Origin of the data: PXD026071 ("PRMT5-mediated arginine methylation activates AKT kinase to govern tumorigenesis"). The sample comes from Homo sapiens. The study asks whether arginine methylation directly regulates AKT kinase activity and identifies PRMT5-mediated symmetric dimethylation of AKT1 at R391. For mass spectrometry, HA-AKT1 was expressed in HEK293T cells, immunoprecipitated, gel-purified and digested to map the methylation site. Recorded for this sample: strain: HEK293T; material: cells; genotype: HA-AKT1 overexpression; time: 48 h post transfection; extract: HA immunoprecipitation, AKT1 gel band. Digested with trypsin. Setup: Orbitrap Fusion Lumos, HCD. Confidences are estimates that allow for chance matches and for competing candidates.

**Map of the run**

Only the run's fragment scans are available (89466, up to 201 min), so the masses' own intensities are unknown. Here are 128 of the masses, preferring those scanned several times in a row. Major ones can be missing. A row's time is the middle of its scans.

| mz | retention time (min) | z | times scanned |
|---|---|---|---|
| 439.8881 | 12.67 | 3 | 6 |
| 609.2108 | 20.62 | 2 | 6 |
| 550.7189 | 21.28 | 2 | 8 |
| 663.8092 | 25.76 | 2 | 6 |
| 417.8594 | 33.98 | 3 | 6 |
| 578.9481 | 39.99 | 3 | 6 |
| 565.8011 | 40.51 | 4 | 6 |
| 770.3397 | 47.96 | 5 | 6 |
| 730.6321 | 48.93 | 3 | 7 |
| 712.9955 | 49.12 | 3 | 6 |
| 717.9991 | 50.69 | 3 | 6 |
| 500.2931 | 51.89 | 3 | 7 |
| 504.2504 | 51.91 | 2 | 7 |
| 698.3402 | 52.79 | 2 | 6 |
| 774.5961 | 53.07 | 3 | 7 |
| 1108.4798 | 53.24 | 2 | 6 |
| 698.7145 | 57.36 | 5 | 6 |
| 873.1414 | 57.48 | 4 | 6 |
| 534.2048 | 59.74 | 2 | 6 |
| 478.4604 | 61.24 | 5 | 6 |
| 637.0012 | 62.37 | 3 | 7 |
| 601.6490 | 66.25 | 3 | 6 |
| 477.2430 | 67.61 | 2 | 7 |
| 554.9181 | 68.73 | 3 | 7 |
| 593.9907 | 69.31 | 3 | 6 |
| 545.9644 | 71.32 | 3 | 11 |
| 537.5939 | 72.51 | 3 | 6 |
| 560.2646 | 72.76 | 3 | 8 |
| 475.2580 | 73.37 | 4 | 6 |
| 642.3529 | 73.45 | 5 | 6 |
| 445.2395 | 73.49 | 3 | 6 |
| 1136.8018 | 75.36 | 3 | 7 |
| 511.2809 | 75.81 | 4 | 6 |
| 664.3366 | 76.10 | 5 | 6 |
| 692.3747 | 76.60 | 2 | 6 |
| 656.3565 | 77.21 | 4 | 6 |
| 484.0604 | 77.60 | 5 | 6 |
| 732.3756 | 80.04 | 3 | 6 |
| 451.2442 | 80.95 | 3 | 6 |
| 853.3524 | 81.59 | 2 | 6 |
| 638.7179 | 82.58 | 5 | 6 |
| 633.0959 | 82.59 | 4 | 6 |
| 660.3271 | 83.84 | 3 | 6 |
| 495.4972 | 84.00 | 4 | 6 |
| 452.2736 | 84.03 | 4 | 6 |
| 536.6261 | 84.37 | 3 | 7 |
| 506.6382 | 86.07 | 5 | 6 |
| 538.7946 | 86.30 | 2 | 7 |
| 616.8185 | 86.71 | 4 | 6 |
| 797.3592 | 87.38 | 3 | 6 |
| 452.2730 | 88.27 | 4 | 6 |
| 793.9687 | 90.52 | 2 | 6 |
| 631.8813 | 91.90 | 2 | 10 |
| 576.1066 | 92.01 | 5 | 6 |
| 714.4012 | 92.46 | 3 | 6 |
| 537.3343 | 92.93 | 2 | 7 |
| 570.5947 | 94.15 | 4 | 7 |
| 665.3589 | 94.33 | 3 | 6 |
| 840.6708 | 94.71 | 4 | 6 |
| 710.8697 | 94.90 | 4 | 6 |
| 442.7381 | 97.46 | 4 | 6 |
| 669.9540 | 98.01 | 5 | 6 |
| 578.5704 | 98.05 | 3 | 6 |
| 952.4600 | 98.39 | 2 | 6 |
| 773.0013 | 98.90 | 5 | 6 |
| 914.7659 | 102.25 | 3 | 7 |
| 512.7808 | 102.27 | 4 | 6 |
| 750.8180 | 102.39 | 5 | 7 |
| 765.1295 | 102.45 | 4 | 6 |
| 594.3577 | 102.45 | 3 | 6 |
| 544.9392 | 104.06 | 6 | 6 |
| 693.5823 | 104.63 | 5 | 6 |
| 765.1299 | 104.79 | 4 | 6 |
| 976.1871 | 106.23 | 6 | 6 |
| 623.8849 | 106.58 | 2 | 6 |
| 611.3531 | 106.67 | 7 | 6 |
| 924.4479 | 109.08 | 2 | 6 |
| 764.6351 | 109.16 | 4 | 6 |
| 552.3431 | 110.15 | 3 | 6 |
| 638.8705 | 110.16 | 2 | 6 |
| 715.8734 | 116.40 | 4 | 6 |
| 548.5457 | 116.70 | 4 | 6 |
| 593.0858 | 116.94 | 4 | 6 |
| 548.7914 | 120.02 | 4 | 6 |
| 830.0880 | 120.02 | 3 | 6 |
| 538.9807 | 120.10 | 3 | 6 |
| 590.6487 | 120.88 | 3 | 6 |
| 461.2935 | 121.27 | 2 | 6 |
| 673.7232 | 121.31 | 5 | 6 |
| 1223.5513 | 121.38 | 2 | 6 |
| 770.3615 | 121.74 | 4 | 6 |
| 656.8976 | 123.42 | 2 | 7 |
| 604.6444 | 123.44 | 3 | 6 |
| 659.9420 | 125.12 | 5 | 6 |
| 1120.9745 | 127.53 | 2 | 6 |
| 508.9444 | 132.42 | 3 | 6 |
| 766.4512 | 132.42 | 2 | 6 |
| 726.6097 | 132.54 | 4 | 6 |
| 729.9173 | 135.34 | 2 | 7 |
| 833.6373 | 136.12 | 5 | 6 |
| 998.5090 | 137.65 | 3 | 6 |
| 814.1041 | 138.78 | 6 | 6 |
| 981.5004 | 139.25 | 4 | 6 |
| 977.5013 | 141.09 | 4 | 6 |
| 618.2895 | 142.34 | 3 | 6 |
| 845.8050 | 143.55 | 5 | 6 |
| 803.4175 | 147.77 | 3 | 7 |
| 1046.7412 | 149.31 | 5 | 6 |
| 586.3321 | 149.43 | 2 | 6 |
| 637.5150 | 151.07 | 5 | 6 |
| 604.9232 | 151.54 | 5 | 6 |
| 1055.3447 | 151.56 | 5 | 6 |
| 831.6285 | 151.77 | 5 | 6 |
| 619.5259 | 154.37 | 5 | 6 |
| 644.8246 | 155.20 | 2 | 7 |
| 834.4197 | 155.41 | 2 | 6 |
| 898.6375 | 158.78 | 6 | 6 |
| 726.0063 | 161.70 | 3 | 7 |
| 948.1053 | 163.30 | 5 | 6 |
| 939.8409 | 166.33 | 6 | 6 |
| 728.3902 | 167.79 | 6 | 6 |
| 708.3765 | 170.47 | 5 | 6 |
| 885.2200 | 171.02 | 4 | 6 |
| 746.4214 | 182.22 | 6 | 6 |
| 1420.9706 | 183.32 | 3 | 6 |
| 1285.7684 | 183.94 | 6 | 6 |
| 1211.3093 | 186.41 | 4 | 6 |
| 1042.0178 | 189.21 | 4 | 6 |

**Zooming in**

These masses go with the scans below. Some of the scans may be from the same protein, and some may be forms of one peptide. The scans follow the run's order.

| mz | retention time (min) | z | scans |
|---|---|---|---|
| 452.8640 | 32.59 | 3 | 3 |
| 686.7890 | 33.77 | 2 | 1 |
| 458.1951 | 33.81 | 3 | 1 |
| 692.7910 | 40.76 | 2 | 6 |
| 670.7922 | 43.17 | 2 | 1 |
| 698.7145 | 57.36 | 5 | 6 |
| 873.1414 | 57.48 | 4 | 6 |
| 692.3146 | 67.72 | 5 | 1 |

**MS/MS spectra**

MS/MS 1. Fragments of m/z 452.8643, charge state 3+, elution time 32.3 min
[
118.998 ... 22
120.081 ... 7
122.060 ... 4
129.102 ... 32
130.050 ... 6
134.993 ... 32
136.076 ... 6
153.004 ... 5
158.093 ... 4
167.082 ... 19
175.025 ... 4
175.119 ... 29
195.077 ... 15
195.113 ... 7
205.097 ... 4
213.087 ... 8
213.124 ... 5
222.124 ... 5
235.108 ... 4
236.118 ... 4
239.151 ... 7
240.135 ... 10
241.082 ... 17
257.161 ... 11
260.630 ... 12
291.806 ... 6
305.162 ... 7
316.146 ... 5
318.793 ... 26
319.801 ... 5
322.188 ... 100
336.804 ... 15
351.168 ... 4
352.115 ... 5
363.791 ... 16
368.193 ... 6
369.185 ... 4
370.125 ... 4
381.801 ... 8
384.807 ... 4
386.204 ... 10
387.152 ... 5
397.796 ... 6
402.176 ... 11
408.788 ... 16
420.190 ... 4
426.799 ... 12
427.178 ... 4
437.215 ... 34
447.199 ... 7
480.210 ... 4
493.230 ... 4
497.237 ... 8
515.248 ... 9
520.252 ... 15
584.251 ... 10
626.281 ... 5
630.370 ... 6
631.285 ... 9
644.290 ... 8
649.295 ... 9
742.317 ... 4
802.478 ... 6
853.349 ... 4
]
Plausible peptides: {"KQEEEEM(ox)DFR": "near certain"}
Matched peaks: 120.081: b2-H2O++; 158.093: y1-NH3; 175.119: y1; 239.151: b2-H2O; 240.135: b2-NH3; 257.161: b2; 305.162: y2-NH3; 322.188: y2; 368.193: b3-H2O; 386.204: b3; 387.152: QEE internal; 420.190: y3-NH3; 437.215: y3; 497.237: b4-H2O; 515.248: b4; 520.252: y4-CH4SO; 584.251: y4; 626.281: b5-H2O; 644.290: b5; 649.295: y5-CH4SO

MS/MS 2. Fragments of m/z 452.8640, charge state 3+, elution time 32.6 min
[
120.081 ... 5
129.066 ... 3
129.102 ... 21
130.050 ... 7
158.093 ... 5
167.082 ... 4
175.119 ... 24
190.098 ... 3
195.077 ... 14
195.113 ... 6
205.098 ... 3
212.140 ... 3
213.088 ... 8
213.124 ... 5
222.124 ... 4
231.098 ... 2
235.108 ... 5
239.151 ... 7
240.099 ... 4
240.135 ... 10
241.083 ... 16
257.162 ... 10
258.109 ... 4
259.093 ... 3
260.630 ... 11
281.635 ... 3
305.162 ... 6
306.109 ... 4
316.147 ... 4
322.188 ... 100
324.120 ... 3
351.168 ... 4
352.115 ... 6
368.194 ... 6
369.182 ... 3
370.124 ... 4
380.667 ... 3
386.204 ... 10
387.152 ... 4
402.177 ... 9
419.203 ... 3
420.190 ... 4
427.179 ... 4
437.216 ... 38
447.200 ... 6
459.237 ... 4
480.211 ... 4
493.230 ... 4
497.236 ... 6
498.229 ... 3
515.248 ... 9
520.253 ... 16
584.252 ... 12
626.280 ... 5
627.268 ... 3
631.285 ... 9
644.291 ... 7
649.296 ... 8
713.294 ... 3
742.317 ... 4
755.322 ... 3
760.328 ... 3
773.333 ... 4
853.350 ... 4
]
The same precursor as scan 1 and at about the same time. The peaks in common include that scan's b2, b3, b4, b5, y1, y2, y3 and y4.
Plausible peptides: {"KQEEEEM(ox)DFR": "near certain"}
Matched peaks: 120.081: b2-H2O++; 158.093: y1-NH3; 175.119: y1; 231.098: EE-CO internal; 239.151: b2-H2O; 240.099: QE-H2O internal; 240.135: b2-NH3; 241.083: EE-H2O internal; 257.162: b2; 258.109: QE internal; 259.093: EE internal; 305.162: y2-NH3; 322.188: y2; 368.194: b3-H2O; 386.204: b3; 387.152: QEE internal; 419.203: y3-H2O; 420.190: y3-NH3; 437.216: y3; 497.236: b4-H2O; 515.248: b4; 520.253: y4-CH4SO; 584.252: y4; 626.280: b5-H2O; 627.268: b5-NH3; 644.291: b5; 649.296: y5-CH4SO; 713.294: y5; 755.322: b6-H2O; 773.333: b6

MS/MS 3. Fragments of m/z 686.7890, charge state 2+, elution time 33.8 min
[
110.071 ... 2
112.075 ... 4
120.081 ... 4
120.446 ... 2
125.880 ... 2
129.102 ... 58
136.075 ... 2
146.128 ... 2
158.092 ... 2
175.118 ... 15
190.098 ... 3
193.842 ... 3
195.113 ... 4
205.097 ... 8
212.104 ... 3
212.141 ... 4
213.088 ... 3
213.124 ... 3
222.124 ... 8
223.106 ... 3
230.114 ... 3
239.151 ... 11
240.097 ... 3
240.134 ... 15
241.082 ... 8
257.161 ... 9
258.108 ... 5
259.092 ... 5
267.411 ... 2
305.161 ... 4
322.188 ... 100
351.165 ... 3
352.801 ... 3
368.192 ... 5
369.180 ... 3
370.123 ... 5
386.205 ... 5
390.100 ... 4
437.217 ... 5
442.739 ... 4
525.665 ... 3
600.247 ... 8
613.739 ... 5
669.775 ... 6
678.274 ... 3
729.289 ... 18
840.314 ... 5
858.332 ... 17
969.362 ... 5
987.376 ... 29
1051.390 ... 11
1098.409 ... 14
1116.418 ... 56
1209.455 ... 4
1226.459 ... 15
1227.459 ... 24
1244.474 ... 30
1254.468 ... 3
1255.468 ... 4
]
Against scan 1, this peptide measures about 15.99 Da heavier. Recurring here: scan 1's b2, b3, y1, y2 and y3. Shifted by that mass: scan 1's y4 to 600.247.
Plausible peptides: {"KQEEEEM(diox)DFR": "very likely"}
Matched peaks: 120.081: Imm-F; 158.092: y1-NH3; 175.118: y1; 230.114: QE-CO internal; 239.151: b2-H2O; 240.097: QE-H2O internal; 240.134: b2-NH3; 241.082: EE-H2O internal; 257.161: b2; 258.108: QE internal; 259.092: EE internal; 305.161: y2-NH3; 322.188: y2; 368.192: b3-H2O; 369.180: b3-NH3; 386.205: b3; 437.217: y3; 600.247: y4; 613.739: y9-H2O++; 678.274: prec-NH3++; 729.289: y5; 840.314: y6-H2O; 858.332: y6; 969.362: y7-H2O; 987.376: y7; 1051.390: b8; 1098.409: y8-H2O; 1116.418: y8; 1226.459: y9-H2O; 1227.459: y9-NH3; 1244.474: y9

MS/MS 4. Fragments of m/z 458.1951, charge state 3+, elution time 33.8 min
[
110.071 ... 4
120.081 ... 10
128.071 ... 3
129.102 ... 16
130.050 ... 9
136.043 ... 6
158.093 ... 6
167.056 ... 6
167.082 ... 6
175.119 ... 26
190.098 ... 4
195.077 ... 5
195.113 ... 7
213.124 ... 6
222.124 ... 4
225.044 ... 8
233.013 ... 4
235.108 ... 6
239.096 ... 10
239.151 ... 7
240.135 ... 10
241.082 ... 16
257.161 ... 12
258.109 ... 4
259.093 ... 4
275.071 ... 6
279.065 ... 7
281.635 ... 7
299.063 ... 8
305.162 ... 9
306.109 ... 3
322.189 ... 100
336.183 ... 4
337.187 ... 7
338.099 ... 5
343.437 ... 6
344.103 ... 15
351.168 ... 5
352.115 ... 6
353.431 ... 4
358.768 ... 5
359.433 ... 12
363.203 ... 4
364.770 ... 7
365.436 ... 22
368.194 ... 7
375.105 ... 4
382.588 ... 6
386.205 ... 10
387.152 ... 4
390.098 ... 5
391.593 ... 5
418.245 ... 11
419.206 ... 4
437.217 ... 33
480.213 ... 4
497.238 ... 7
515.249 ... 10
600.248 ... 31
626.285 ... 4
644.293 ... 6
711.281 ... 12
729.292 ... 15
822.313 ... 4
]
Same neutral mass as scan 3, at another charge and at about the same time. The peaks in common include that scan's b2, b3, y1, y2, y3, y4 and y5.
Plausible peptides: {"KQEEEEM(diox)DFR": "very likely"}
Matched peaks: 120.081: b2-H2O++; 158.093: y1-NH3; 175.119: y1; 239.151: b2-H2O; 240.135: b2-NH3; 241.082: EE-H2O internal; 257.161: b2; 258.109: QE internal; 259.093: EE internal; 279.065: M(diox)D internal; 305.162: y2-NH3; 322.189: y2; 368.194: b3-H2O; 386.205: b3; 387.152: QEE internal; 419.206: y3-H2O; 437.217: y3; 497.238: b4-H2O; 515.249: b4; 600.248: y4; 626.285: b5-H2O; 644.293: b5; 711.281: y5-H2O; 729.292: y5

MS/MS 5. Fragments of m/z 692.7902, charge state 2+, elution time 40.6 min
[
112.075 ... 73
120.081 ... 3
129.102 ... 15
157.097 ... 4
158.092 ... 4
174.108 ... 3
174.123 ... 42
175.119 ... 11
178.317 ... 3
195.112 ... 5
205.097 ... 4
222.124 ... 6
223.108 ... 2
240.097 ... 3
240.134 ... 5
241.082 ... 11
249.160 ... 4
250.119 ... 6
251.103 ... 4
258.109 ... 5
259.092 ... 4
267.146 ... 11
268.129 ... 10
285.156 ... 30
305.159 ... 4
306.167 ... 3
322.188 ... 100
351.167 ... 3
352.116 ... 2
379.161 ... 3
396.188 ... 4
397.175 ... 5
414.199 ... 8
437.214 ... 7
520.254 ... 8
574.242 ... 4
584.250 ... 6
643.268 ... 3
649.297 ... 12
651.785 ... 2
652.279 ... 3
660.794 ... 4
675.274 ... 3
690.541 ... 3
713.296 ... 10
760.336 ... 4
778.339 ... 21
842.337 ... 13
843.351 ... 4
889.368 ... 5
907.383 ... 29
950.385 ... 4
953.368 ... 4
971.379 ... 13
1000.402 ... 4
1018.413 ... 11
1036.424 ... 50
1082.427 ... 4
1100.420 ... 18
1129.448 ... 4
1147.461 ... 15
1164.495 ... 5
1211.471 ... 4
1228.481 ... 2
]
Against scan 1, this peptide measures about 27.99 Da heavier. Shared peaks include scan 1's y1, y2, y3 and y4. Moved by the same mass: that scan's b2 to 285.156, b3 to 414.199.
Plausible peptides: {"(fo)-KQEEEEM(ox)DFR": "likely", "K(fo)QEEEEM(ox)DFR": "long shot"}
Positional isomers that this scan does not fully resolve.
Matched peaks (best match): 120.081: Imm-F; 129.102: a1; 157.097: b1; 158.092: y1-NH3; 175.119: y1; 240.097: QE-H2O internal; 241.082: EE-H2O internal; 258.109: QE internal; 259.092: EE internal; 267.146: b2-H2O; 268.129: b2-NH3; 285.156: b2; 305.159: y2-NH3; 322.188: y2; 396.188: b3-H2O; 397.175: b3-NH3; 414.199: b3; 437.214: y3; 520.254: y4-CH4SO; 584.250: y4; 649.297: y5-CH4SO; 660.794: prec-CH4SO++; 713.296: y5; 778.339: y6-CH4SO; 842.337: y6; 907.383: y7-CH4SO; 953.368: y7-H2O; 971.379: y7; 1036.424: y8-CH4SO; 1100.420: y8; 1228.481: y9

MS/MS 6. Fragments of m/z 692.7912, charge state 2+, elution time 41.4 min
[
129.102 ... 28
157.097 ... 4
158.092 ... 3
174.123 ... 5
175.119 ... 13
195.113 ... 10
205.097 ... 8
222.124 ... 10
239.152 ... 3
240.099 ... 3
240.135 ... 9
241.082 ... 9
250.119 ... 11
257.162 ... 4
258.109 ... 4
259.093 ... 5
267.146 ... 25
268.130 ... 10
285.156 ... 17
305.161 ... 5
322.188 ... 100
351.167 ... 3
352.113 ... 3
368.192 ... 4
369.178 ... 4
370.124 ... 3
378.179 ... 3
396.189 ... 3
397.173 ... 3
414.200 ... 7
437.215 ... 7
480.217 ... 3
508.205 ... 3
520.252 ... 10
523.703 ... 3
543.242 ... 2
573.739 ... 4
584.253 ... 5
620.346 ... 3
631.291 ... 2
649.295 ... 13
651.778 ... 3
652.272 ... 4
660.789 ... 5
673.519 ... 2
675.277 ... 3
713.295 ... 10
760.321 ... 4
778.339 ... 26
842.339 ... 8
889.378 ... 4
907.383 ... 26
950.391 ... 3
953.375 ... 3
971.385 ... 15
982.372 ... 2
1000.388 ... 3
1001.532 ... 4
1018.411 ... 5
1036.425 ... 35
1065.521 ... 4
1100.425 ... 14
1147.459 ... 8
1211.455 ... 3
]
Compared with scan 1, the neutral mass is about 28.00 Da heavier. Recurring here: scan 1's y1, y2, y3 and y4. Moved by the same mass: scan 1's b2 to 285.156, b3 to 414.200, b4 to 543.242.
Plausible peptides: {"(fo)-KQEEEEM(ox)DFR": "very likely"}
Matched peaks: 129.102: a1; 157.097: b1; 158.092: y1-NH3; 175.119: y1; 240.099: QE-H2O internal; 241.082: EE-H2O internal; 257.162: a2; 258.109: QE internal; 259.093: EE internal; 267.146: b2-H2O; 268.130: b2-NH3; 285.156: b2; 305.161: y2-NH3; 322.188: y2; 396.189: b3-H2O; 397.173: b3-NH3; 414.200: b3; 437.215: y3; 520.252: y4-CH4SO; 543.242: b4; 584.253: y4; 649.295: y5-CH4SO; 660.789: prec-CH4SO++; 713.295: y5; 778.339: y6-CH4SO; 842.339: y6; 907.383: y7-CH4SO; 953.375: y7-H2O; 971.385: y7; 1036.425: y8-CH4SO; 1100.425: y8; 1211.455: y9-NH3

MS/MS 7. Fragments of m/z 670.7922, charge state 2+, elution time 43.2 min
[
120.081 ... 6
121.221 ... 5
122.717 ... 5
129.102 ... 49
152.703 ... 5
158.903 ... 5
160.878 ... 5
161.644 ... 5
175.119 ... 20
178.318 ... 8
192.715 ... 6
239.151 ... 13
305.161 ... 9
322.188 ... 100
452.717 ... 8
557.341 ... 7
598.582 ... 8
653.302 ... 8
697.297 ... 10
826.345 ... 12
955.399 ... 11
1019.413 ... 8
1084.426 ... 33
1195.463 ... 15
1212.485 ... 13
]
Compared with scan 2, the neutral mass is about 16.00 Da lighter. Recurring here: that scan's y1 and y2. Shifted by that mass: scan 2's y5 to 697.297.
Plausible peptides: {"KQEEEEMDFR": "near certain"}
Matched peaks: 120.081: Imm-F; 175.119: y1; 239.151: b2-H2O; 305.161: y2-NH3; 322.188: y2; 697.297: y5; 826.345: y6; 1084.426: y8; 1195.463: y9-NH3; 1212.485: y9

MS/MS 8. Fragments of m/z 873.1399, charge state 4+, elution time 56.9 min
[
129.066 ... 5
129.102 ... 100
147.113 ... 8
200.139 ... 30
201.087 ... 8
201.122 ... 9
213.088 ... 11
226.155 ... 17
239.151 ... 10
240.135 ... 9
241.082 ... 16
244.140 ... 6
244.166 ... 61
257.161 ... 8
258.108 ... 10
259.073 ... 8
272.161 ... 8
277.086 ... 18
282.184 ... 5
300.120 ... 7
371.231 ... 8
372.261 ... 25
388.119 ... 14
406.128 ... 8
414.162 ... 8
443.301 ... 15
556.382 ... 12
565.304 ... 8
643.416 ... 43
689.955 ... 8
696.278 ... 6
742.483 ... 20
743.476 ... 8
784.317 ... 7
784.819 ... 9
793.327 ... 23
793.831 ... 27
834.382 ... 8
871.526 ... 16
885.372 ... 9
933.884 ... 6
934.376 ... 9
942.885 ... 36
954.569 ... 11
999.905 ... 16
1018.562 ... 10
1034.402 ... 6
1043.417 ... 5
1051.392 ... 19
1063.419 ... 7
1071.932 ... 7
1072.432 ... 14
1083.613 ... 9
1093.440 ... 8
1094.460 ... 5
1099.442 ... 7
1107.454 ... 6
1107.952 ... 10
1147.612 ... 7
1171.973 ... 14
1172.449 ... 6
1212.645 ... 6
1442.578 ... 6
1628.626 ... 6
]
Plausible peptides: {"KQEEEEM(diox)DFRSGSPSDNSGAEEM(ox)EVSLAKPK": "likely"}
Matched peaks: 129.066: GA internal; 129.102: y1-H2O; 147.113: y1; 200.139: AK internal; 201.087: AE internal; 201.122: SL internal; 226.155: y2-H2O; 239.151: b2-H2O; 240.135: b2-NH3; 244.140: RS internal; 244.166: y2; 257.161: b2; 258.108: QE internal; 272.161: SLA internal; 277.086: EM(ox) internal; 300.120: PSD internal; 371.231: VSLA internal; 372.261: y3; 388.119: EEM(ox)-H2O internal; 406.128: EEM(ox) internal; 414.162: PSDN internal; 443.301: y4; 556.382: y5; 565.304: y10-H2O++; 643.416: y6; 742.483: y7; 784.317: b13-H2O++; 784.819: b13-NH3++; 793.327: b13++; 793.831: b13++ isotope; 871.526: y8; 885.372: b15++; 933.884: b16-H2O++; 934.376: b16-NH3++; 942.885: b16++; 954.569: y9-CH4SO; 999.905: b17++; 1018.562: y9; 1043.417: b18++; 1051.392: b8; 1063.419: b19-NH3++; 1071.932: b19++; 1072.432: b19++ isotope; 1083.613: y10-CH4SO; 1107.454: b20++; 1107.952: b20++ isotope; 1147.612: y10; 1171.973: b21++; 1212.645: y11-CH4SO

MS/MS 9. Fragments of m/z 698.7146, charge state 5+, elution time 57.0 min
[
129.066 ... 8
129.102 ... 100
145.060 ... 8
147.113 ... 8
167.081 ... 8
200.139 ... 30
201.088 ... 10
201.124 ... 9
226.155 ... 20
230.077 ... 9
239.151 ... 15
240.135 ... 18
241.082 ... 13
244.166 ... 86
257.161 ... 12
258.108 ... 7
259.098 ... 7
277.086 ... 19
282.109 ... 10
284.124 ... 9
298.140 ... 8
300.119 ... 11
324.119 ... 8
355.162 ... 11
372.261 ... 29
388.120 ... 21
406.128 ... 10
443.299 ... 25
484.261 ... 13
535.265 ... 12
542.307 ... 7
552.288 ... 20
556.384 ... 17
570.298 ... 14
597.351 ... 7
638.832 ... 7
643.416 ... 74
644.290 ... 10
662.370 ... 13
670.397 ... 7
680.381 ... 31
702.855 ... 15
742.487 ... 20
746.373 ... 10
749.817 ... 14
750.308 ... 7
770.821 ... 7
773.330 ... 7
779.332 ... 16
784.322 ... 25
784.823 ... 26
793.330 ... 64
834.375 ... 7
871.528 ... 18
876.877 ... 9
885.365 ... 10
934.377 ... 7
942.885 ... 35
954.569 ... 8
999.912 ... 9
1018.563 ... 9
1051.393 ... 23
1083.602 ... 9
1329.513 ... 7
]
Compared with scan 2, the neutral mass is about 2132.97 Da heavier. Shared peaks include scan 2's b2, b5 and b6.
Plausible peptides: {"KQEEEEM(diox)DFRSGSPSDNSGAEEM(ox)EVSLAKPK": "very likely"}
Matched peaks: 129.066: GA internal; 129.102: y1-H2O; 145.060: SG internal; 147.113: y1; 200.139: AK internal; 201.088: AE internal; 201.124: SL internal; 226.155: y2-H2O; 230.077: DN internal; 239.151: b2-H2O; 240.135: b2-NH3; 244.166: y2; 257.161: b2; 258.108: QE internal; 277.086: EM(ox) internal; 282.109: PSD-H2O internal; 300.119: PSD internal; 372.261: y3; 388.120: EEM(ox)-H2O internal; 406.128: EEM(ox) internal; 443.299: y4; 556.384: y5; 638.832: y11++; 643.416: y6; 644.290: b5; 702.855: y13++; 742.487: y7; 746.373: y14++; 749.817: b12++; 773.330: b6; 784.322: b13-H2O++; 784.823: b13-NH3++; 793.330: b13++; 871.528: y8; 885.365: b15++; 934.377: b16-NH3++; 942.885: b16++; 954.569: y9-CH4SO; 999.912: b17++; 1018.563: y9; 1051.393: b8; 1083.602: y10-CH4SO

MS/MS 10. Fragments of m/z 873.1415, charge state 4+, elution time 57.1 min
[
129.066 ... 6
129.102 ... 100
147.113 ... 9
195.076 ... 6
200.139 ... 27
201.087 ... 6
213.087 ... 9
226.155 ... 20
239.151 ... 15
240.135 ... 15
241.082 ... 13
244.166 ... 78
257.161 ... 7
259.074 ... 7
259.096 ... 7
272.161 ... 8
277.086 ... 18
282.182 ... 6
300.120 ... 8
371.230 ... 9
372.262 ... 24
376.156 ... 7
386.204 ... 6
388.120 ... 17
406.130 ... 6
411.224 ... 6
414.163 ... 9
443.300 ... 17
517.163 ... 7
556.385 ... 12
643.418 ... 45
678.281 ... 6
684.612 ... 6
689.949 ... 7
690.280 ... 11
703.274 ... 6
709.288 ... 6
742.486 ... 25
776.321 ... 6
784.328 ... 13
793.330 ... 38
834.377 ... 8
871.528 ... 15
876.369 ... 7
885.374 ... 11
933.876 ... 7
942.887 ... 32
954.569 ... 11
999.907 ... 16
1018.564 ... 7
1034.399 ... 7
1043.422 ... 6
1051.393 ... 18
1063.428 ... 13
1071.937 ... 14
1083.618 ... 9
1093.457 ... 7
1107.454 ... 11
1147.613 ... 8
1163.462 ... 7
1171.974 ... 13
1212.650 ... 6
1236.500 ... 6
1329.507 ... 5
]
The same neutral mass as scan 9, in a different charge state and at about the same time. Shared peaks include that scan's y2, y3, y4, y5, y6, y7, y8 and y9.
Plausible peptides: {"KQEEEEM(diox)DFRSGSPSDNSGAEEM(ox)EVSLAKPK": "very likely"}
Matched peaks: 129.066: GA internal; 129.102: y1-H2O; 147.113: y1; 200.139: AK internal; 201.087: AE internal; 226.155: y2-H2O; 239.151: b2-H2O; 240.135: b2-NH3; 241.082: EE-H2O internal; 244.166: y2; 257.161: b2; 259.074: EM(ox)-H2O internal; 259.096: EE internal; 272.161: SLA internal; 277.086: EM(ox) internal; 300.120: PSD internal; 371.230: VSLA internal; 372.262: y3; 376.156: M(ox)EV internal; 386.204: b3; 388.120: EEM(ox)-H2O internal; 406.130: EEM(ox) internal; 414.163: PSDN internal; 443.300: y4; 556.385: y5; 643.418: y6; 742.486: y7; 784.328: b13-H2O++; 793.330: b13++; 871.528: y8; 876.369: b15-H2O++; 885.374: b15++; 933.876: b16-H2O++; 942.887: b16++; 954.569: y9-CH4SO; 999.907: b17++; 1018.564: y9; 1043.422: b18++; 1051.393: b8; 1063.428: b19-NH3++; 1071.937: b19++; 1107.454: b20++; 1147.613: y10; 1163.462: b21-NH3++; 1171.974: b21++; 1212.650: y11-CH4SO; 1236.500: b22++

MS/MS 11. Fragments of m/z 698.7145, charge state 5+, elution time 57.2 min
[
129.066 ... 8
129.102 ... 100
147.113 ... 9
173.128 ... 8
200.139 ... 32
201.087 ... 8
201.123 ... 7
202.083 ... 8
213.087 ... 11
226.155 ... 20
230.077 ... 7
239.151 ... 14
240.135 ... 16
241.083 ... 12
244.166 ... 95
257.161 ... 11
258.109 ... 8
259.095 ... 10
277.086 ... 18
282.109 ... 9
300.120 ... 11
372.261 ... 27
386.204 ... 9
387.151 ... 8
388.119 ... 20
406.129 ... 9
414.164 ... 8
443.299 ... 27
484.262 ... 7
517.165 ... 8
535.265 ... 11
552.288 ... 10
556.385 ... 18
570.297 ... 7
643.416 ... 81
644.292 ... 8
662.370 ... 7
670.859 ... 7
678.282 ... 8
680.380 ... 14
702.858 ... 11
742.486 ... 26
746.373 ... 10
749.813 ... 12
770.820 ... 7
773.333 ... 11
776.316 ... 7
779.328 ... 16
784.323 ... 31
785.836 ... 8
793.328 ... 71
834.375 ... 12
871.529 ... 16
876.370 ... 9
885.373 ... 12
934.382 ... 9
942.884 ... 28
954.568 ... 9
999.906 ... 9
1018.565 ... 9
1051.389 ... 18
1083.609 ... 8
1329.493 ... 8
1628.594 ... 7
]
The same precursor as scan 9 and at about the same time. Shared peaks include scan 9's y4, y5, y6, y7, y8, y9, y13++ and y14++.
Plausible peptides: {"KQEEEEM(diox)DFRSGSPSDNSGAEEM(ox)EVSLAKPK": "very likely"}
Matched peaks: 129.066: GA internal; 129.102: y1-H2O; 147.113: y1; 173.128: SL-CO internal; 200.139: AK internal; 201.087: AE internal; 201.123: SL internal; 202.083: NS internal; 226.155: y2-H2O; 230.077: DN internal; 239.151: b2-H2O; 240.135: b2-NH3; 241.083: EE-H2O internal; 244.166: y2; 257.161: b2; 258.109: QE internal; 259.095: EE internal; 277.086: EM(ox) internal; 282.109: PSD-H2O internal; 300.120: PSD internal; 372.261: y3; 386.204: b3; 387.151: QEE internal; 388.119: EEM(ox)-H2O internal; 406.129: EEM(ox) internal; 414.164: PSDN internal; 443.299: y4; 556.385: y5; 643.416: y6; 644.292: b5; 670.859: y13-CH4SO++; 702.858: y13++; 742.486: y7; 746.373: y14++; 749.813: b12++; 773.333: b6; 784.323: b13-H2O++; 793.328: b13++; 871.529: y8; 876.370: b15-H2O++; 885.373: b15++; 942.884: b16++; 954.568: y9-CH4SO; 999.906: b17++; 1018.565: y9; 1051.389: b8; 1083.609: y10-CH4SO

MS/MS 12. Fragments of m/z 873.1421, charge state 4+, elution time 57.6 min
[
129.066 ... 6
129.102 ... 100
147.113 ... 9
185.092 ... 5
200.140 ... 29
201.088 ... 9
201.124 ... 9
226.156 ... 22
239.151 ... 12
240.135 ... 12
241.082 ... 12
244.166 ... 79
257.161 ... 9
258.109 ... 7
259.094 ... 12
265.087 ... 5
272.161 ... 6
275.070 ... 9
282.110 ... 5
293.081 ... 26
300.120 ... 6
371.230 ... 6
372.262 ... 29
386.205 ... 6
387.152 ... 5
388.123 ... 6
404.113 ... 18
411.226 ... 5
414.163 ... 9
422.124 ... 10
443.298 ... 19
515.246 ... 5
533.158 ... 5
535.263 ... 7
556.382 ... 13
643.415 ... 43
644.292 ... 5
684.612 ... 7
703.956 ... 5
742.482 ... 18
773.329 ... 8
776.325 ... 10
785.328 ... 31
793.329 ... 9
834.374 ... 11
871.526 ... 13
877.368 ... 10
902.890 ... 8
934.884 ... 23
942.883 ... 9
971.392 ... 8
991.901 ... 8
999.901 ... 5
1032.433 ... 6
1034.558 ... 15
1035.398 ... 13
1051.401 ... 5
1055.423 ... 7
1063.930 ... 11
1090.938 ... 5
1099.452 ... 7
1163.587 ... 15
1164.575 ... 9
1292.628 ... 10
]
The same precursor as scan 10. A modification may sit on another residue here, which would move the fragments between the two sites. Recurring here: scan 10's y1, y2, y3, y4, y5, y6, y7 and y8.
Plausible peptides: {"KQEEEEM(ox)DFRSGSPSDNSGAEEM(diox)EVSLAKPK": "very likely"}
Matched peaks: 129.066: GA internal; 129.102: y1-H2O; 147.113: y1; 185.092: b3-NH3++; 200.140: AK internal; 201.088: AE internal; 201.124: SL internal; 226.156: y2-H2O; 239.151: b2-H2O; 240.135: b2-NH3; 241.082: EE-H2O internal; 244.166: y2; 257.161: b2; 258.109: QE internal; 259.094: EE internal; 265.087: EM(diox)-CO internal; 272.161: SLA internal; 275.070: EM(diox)-H2O internal; 282.110: PSD-H2O internal; 293.081: EM(diox) internal; 300.120: PSD internal; 371.230: VSLA internal; 372.262: y3; 386.205: b3; 387.152: QEE internal; 404.113: EEM(diox)-H2O internal; 414.163: PSDN internal; 422.124: EEM(diox) internal; 443.298: y4; 515.246: b4; 556.382: y5; 643.415: y6; 644.292: b5; 742.482: y7; 773.329: b6; 776.325: b21+++; 785.328: b13++; 871.526: y8; 877.368: b15++; 934.884: b16++; 971.392: b8-CH4SO; 991.901: b17++; 1034.558: y9; 1035.398: b8; 1055.423: b19-NH3++; 1063.930: b19++; 1090.938: b20-NH3++; 1099.452: b20++

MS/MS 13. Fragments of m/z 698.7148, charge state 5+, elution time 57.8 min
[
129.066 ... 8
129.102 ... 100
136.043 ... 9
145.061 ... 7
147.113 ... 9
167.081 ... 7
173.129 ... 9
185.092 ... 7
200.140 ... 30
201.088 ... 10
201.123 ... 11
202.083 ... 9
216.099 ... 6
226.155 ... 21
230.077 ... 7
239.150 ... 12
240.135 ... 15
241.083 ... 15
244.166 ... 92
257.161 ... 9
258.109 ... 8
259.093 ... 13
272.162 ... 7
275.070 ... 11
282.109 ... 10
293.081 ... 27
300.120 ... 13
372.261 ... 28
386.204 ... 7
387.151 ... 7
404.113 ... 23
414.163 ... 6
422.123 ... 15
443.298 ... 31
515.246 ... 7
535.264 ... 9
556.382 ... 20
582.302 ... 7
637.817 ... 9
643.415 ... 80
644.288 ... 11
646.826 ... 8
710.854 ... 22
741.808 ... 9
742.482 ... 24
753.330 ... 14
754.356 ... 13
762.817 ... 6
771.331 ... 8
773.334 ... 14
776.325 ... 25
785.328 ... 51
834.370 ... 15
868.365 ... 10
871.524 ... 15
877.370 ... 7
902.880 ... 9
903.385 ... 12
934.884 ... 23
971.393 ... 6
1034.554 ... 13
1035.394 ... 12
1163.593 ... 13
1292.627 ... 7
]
The same neutral mass as scan 10, at another charge. A modification may sit on another residue here, which would move the fragments between the two sites. Recurring here: that scan's y1, y2, y3, y4, y5, y6, y7 and y8.
Plausible peptides: {"KQEEEEM(ox)DFRSGSPSDNSGAEEM(diox)EVSLAKPK": "very likely"}
Matched peaks: 129.066: GA internal; 129.102: y1-H2O; 145.061: SG internal; 147.113: y1; 173.129: SL-CO internal; 185.092: b3-NH3++; 200.140: AK internal; 201.088: AE internal; 201.123: SL internal; 202.083: NS internal; 216.099: SGA internal; 226.155: y2-H2O; 230.077: DN internal; 239.150: b2-H2O; 240.135: b2-NH3; 241.083: EE-H2O internal; 244.166: y2; 257.161: b2; 258.109: QE internal; 259.093: EE internal; 272.162: SLA internal; 275.070: EM(diox)-H2O internal; 282.109: PSD-H2O internal; 293.081: EM(diox) internal; 300.120: PSD internal; 372.261: y3; 386.204: b3; 387.151: QEE internal; 404.113: EEM(diox)-H2O internal; 414.163: PSDN internal; 422.123: EEM(diox) internal; 443.298: y4; 515.246: b4; 556.382: y5; 582.302: y10++; 637.817: y11-H2O++; 643.415: y6; 644.288: b5; 646.826: y11++; 710.854: y13++; 741.808: b12++; 742.482: y7; 773.334: b6; 785.328: b13++; 868.365: b15-H2O++; 871.524: y8; 877.370: b15++; 934.884: b16++; 971.393: b8-CH4SO; 1034.554: y9; 1035.394: b8; 1163.593: y10

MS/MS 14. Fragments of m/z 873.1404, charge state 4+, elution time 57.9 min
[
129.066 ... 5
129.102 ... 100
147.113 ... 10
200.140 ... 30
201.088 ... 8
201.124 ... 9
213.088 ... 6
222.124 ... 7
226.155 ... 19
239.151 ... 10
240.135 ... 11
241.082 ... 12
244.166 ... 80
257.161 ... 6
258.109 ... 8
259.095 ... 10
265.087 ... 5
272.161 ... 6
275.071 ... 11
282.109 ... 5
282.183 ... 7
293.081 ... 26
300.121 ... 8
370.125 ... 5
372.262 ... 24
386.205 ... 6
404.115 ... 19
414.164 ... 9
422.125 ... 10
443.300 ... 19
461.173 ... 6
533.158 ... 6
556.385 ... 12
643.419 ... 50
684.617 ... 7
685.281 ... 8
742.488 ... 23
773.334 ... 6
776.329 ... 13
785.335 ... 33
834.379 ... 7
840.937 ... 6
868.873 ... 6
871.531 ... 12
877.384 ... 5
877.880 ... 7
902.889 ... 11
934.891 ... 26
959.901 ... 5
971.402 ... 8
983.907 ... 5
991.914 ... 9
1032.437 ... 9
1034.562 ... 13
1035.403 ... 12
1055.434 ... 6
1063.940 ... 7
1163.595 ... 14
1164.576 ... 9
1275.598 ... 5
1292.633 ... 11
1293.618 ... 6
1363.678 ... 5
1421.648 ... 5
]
The same neutral mass as scan 11, at another charge. A modification may sit on another residue here, which would move the fragments between the two sites. Recurring here: that scan's y1, y2, y3, y4, y5, y6, y7 and y8.
Plausible peptides: {"KQEEEEM(ox)DFRSGSPSDNSGAEEM(diox)EVSLAKPK": "very likely"}
Matched peaks: 129.066: GA internal; 129.102: y1-H2O; 147.113: y1; 200.140: AK internal; 201.088: AE internal; 201.124: SL internal; 226.155: y2-H2O; 239.151: b2-H2O; 240.135: b2-NH3; 241.082: EE-H2O internal; 244.166: y2; 257.161: b2; 258.109: QE internal; 259.095: EE internal; 265.087: EM(diox)-CO internal; 272.161: SLA internal; 275.071: EM(diox)-H2O internal; 282.109: PSD-H2O internal; 293.081: EM(diox) internal; 300.121: PSD internal; 372.262: y3; 386.205: b3; 404.115: EEM(diox)-H2O internal; 414.164: PSDN internal; 422.125: EEM(diox) internal; 443.300: y4; 556.385: y5; 643.419: y6; 742.488: y7; 773.334: b6; 776.329: b21+++; 785.335: b13++; 868.873: prec-NH3++++; 871.531: y8; 877.384: b15++; 877.880: b15++ isotope; 934.891: b16++; 971.402: b8-CH4SO; 991.914: b17++; 1034.562: y9; 1035.403: b8; 1055.434: b19-NH3++; 1063.940: b19++; 1163.595: y10; 1292.633: y11; 1363.678: y12

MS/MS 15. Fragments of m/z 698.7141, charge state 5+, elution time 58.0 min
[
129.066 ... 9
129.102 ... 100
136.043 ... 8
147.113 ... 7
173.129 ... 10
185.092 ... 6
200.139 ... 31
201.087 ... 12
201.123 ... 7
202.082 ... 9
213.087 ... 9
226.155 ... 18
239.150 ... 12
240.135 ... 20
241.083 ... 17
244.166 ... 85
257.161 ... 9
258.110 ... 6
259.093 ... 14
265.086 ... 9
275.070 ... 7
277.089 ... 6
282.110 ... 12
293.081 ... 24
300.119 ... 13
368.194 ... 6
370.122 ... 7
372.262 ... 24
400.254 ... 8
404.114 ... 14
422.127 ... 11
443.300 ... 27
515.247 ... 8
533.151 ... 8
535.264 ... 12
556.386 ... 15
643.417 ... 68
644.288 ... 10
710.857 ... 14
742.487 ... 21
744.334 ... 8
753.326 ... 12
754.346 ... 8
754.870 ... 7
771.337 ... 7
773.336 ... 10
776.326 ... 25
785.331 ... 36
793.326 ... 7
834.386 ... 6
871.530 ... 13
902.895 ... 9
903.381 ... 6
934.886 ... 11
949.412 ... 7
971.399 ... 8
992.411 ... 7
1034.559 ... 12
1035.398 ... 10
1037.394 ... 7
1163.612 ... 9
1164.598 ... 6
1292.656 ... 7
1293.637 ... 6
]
The same neutral mass as scan 14, at another charge and at about the same time. The peaks in common include that scan's y4, y5, y6, y7, y8, y9, y10 and y11.
Plausible peptides: {"KQEEEEM(ox)DFRSGSPSDNSGAEEM(diox)EVSLAKPK": "very likely"}
Matched peaks: 129.066: GA internal; 129.102: y1-H2O; 147.113: y1; 173.129: SL-CO internal; 185.092: b3-NH3++; 200.139: AK internal; 201.087: AE internal; 201.123: SL internal; 202.082: NS internal; 226.155: y2-H2O; 239.150: b2-H2O; 240.135: b2-NH3; 241.083: EE-H2O internal; 244.166: y2; 257.161: b2; 258.110: QE internal; 259.093: EE internal; 265.086: EM(diox)-CO internal; 275.070: EM(diox)-H2O internal; 277.089: EM(ox) internal; 282.110: PSD-H2O internal; 293.081: EM(diox) internal; 300.119: PSD internal; 368.194: b3-H2O; 372.262: y3; 404.114: EEM(diox)-H2O internal; 422.127: EEM(diox) internal; 443.300: y4; 515.247: b4; 556.386: y5; 643.417: y6; 644.288: b5; 710.857: y13++; 742.487: y7; 773.336: b6; 776.326: b21+++; 785.331: b13++; 871.530: y8; 934.886: b16++; 949.412: y26+++; 971.399: b8-CH4SO; 1034.559: y9; 1035.398: b8; 1163.612: y10; 1292.656: y11

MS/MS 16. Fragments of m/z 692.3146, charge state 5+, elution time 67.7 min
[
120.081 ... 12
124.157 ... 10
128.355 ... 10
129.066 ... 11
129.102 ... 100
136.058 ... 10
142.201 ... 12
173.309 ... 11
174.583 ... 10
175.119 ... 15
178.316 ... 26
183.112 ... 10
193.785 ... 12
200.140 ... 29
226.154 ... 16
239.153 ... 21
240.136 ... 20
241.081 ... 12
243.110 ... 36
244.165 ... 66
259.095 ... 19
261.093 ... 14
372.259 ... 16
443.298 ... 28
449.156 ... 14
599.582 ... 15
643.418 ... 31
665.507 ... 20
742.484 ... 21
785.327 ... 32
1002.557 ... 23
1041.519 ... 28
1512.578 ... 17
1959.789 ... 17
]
Compared with scan 14, the neutral mass is about 32.00 Da lighter. The peaks in common include that scan's b13++, y2, y3, y4, y6 and y7. Shifted by that mass: that scan's y9 to 1002.557.
Plausible peptides: {"KQEEEEM(ox)DFRSGSPSDNSGAEEMEVSLAKPK": "toss-up"}
Matched peaks: 120.081: b2-H2O++; 129.102: y1-H2O; 226.154: y2-H2O; 239.153: b2-H2O; 240.136: b2-NH3; 244.165: y2; 372.259: y3; 443.298: y4; 643.418: y6; 742.484: y7; 785.327: b13++; 1002.557: y9

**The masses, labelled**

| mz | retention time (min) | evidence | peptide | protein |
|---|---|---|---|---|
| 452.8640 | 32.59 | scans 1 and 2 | KQEEEEM(ox)DFR | AKT1 |
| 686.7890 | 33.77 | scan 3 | KQEEEEM(diox)DFR | AKT1 |
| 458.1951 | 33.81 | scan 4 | KQEEEEM(diox)DFR | AKT1 |
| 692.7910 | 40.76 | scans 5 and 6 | (fo)-KQEEEEM(ox)DFR | AKT1 |
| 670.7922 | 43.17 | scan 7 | KQEEEEMDFR | AKT1 |
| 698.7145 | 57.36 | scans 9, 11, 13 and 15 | KQEEEEM(ox)DFRSGSPSDNSGAEEM(diox)EVSLAKPK | AKT1 |
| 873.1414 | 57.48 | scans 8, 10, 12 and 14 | KQEEEEM(ox)DFRSGSPSDNSGAEEM(diox)EVSLAKPK | AKT1 |
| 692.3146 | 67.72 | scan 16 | KQEEEEM(ox)DFRSGSPSDNSGAEEMEVSLAKPK (uncertain) | AKT1, if the peptide is right |

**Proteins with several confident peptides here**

- Scans 1, 2, 3, 4, 5, 6, 7, 9, 10, 11, 12, 13, 14 and 15: 2 peptides of RAC-alpha serine/threonine-protein kinase (AKT1, P31749). These scans cover residues 112-142 of its 480 residues. Scans 8 and 16 may belong here too.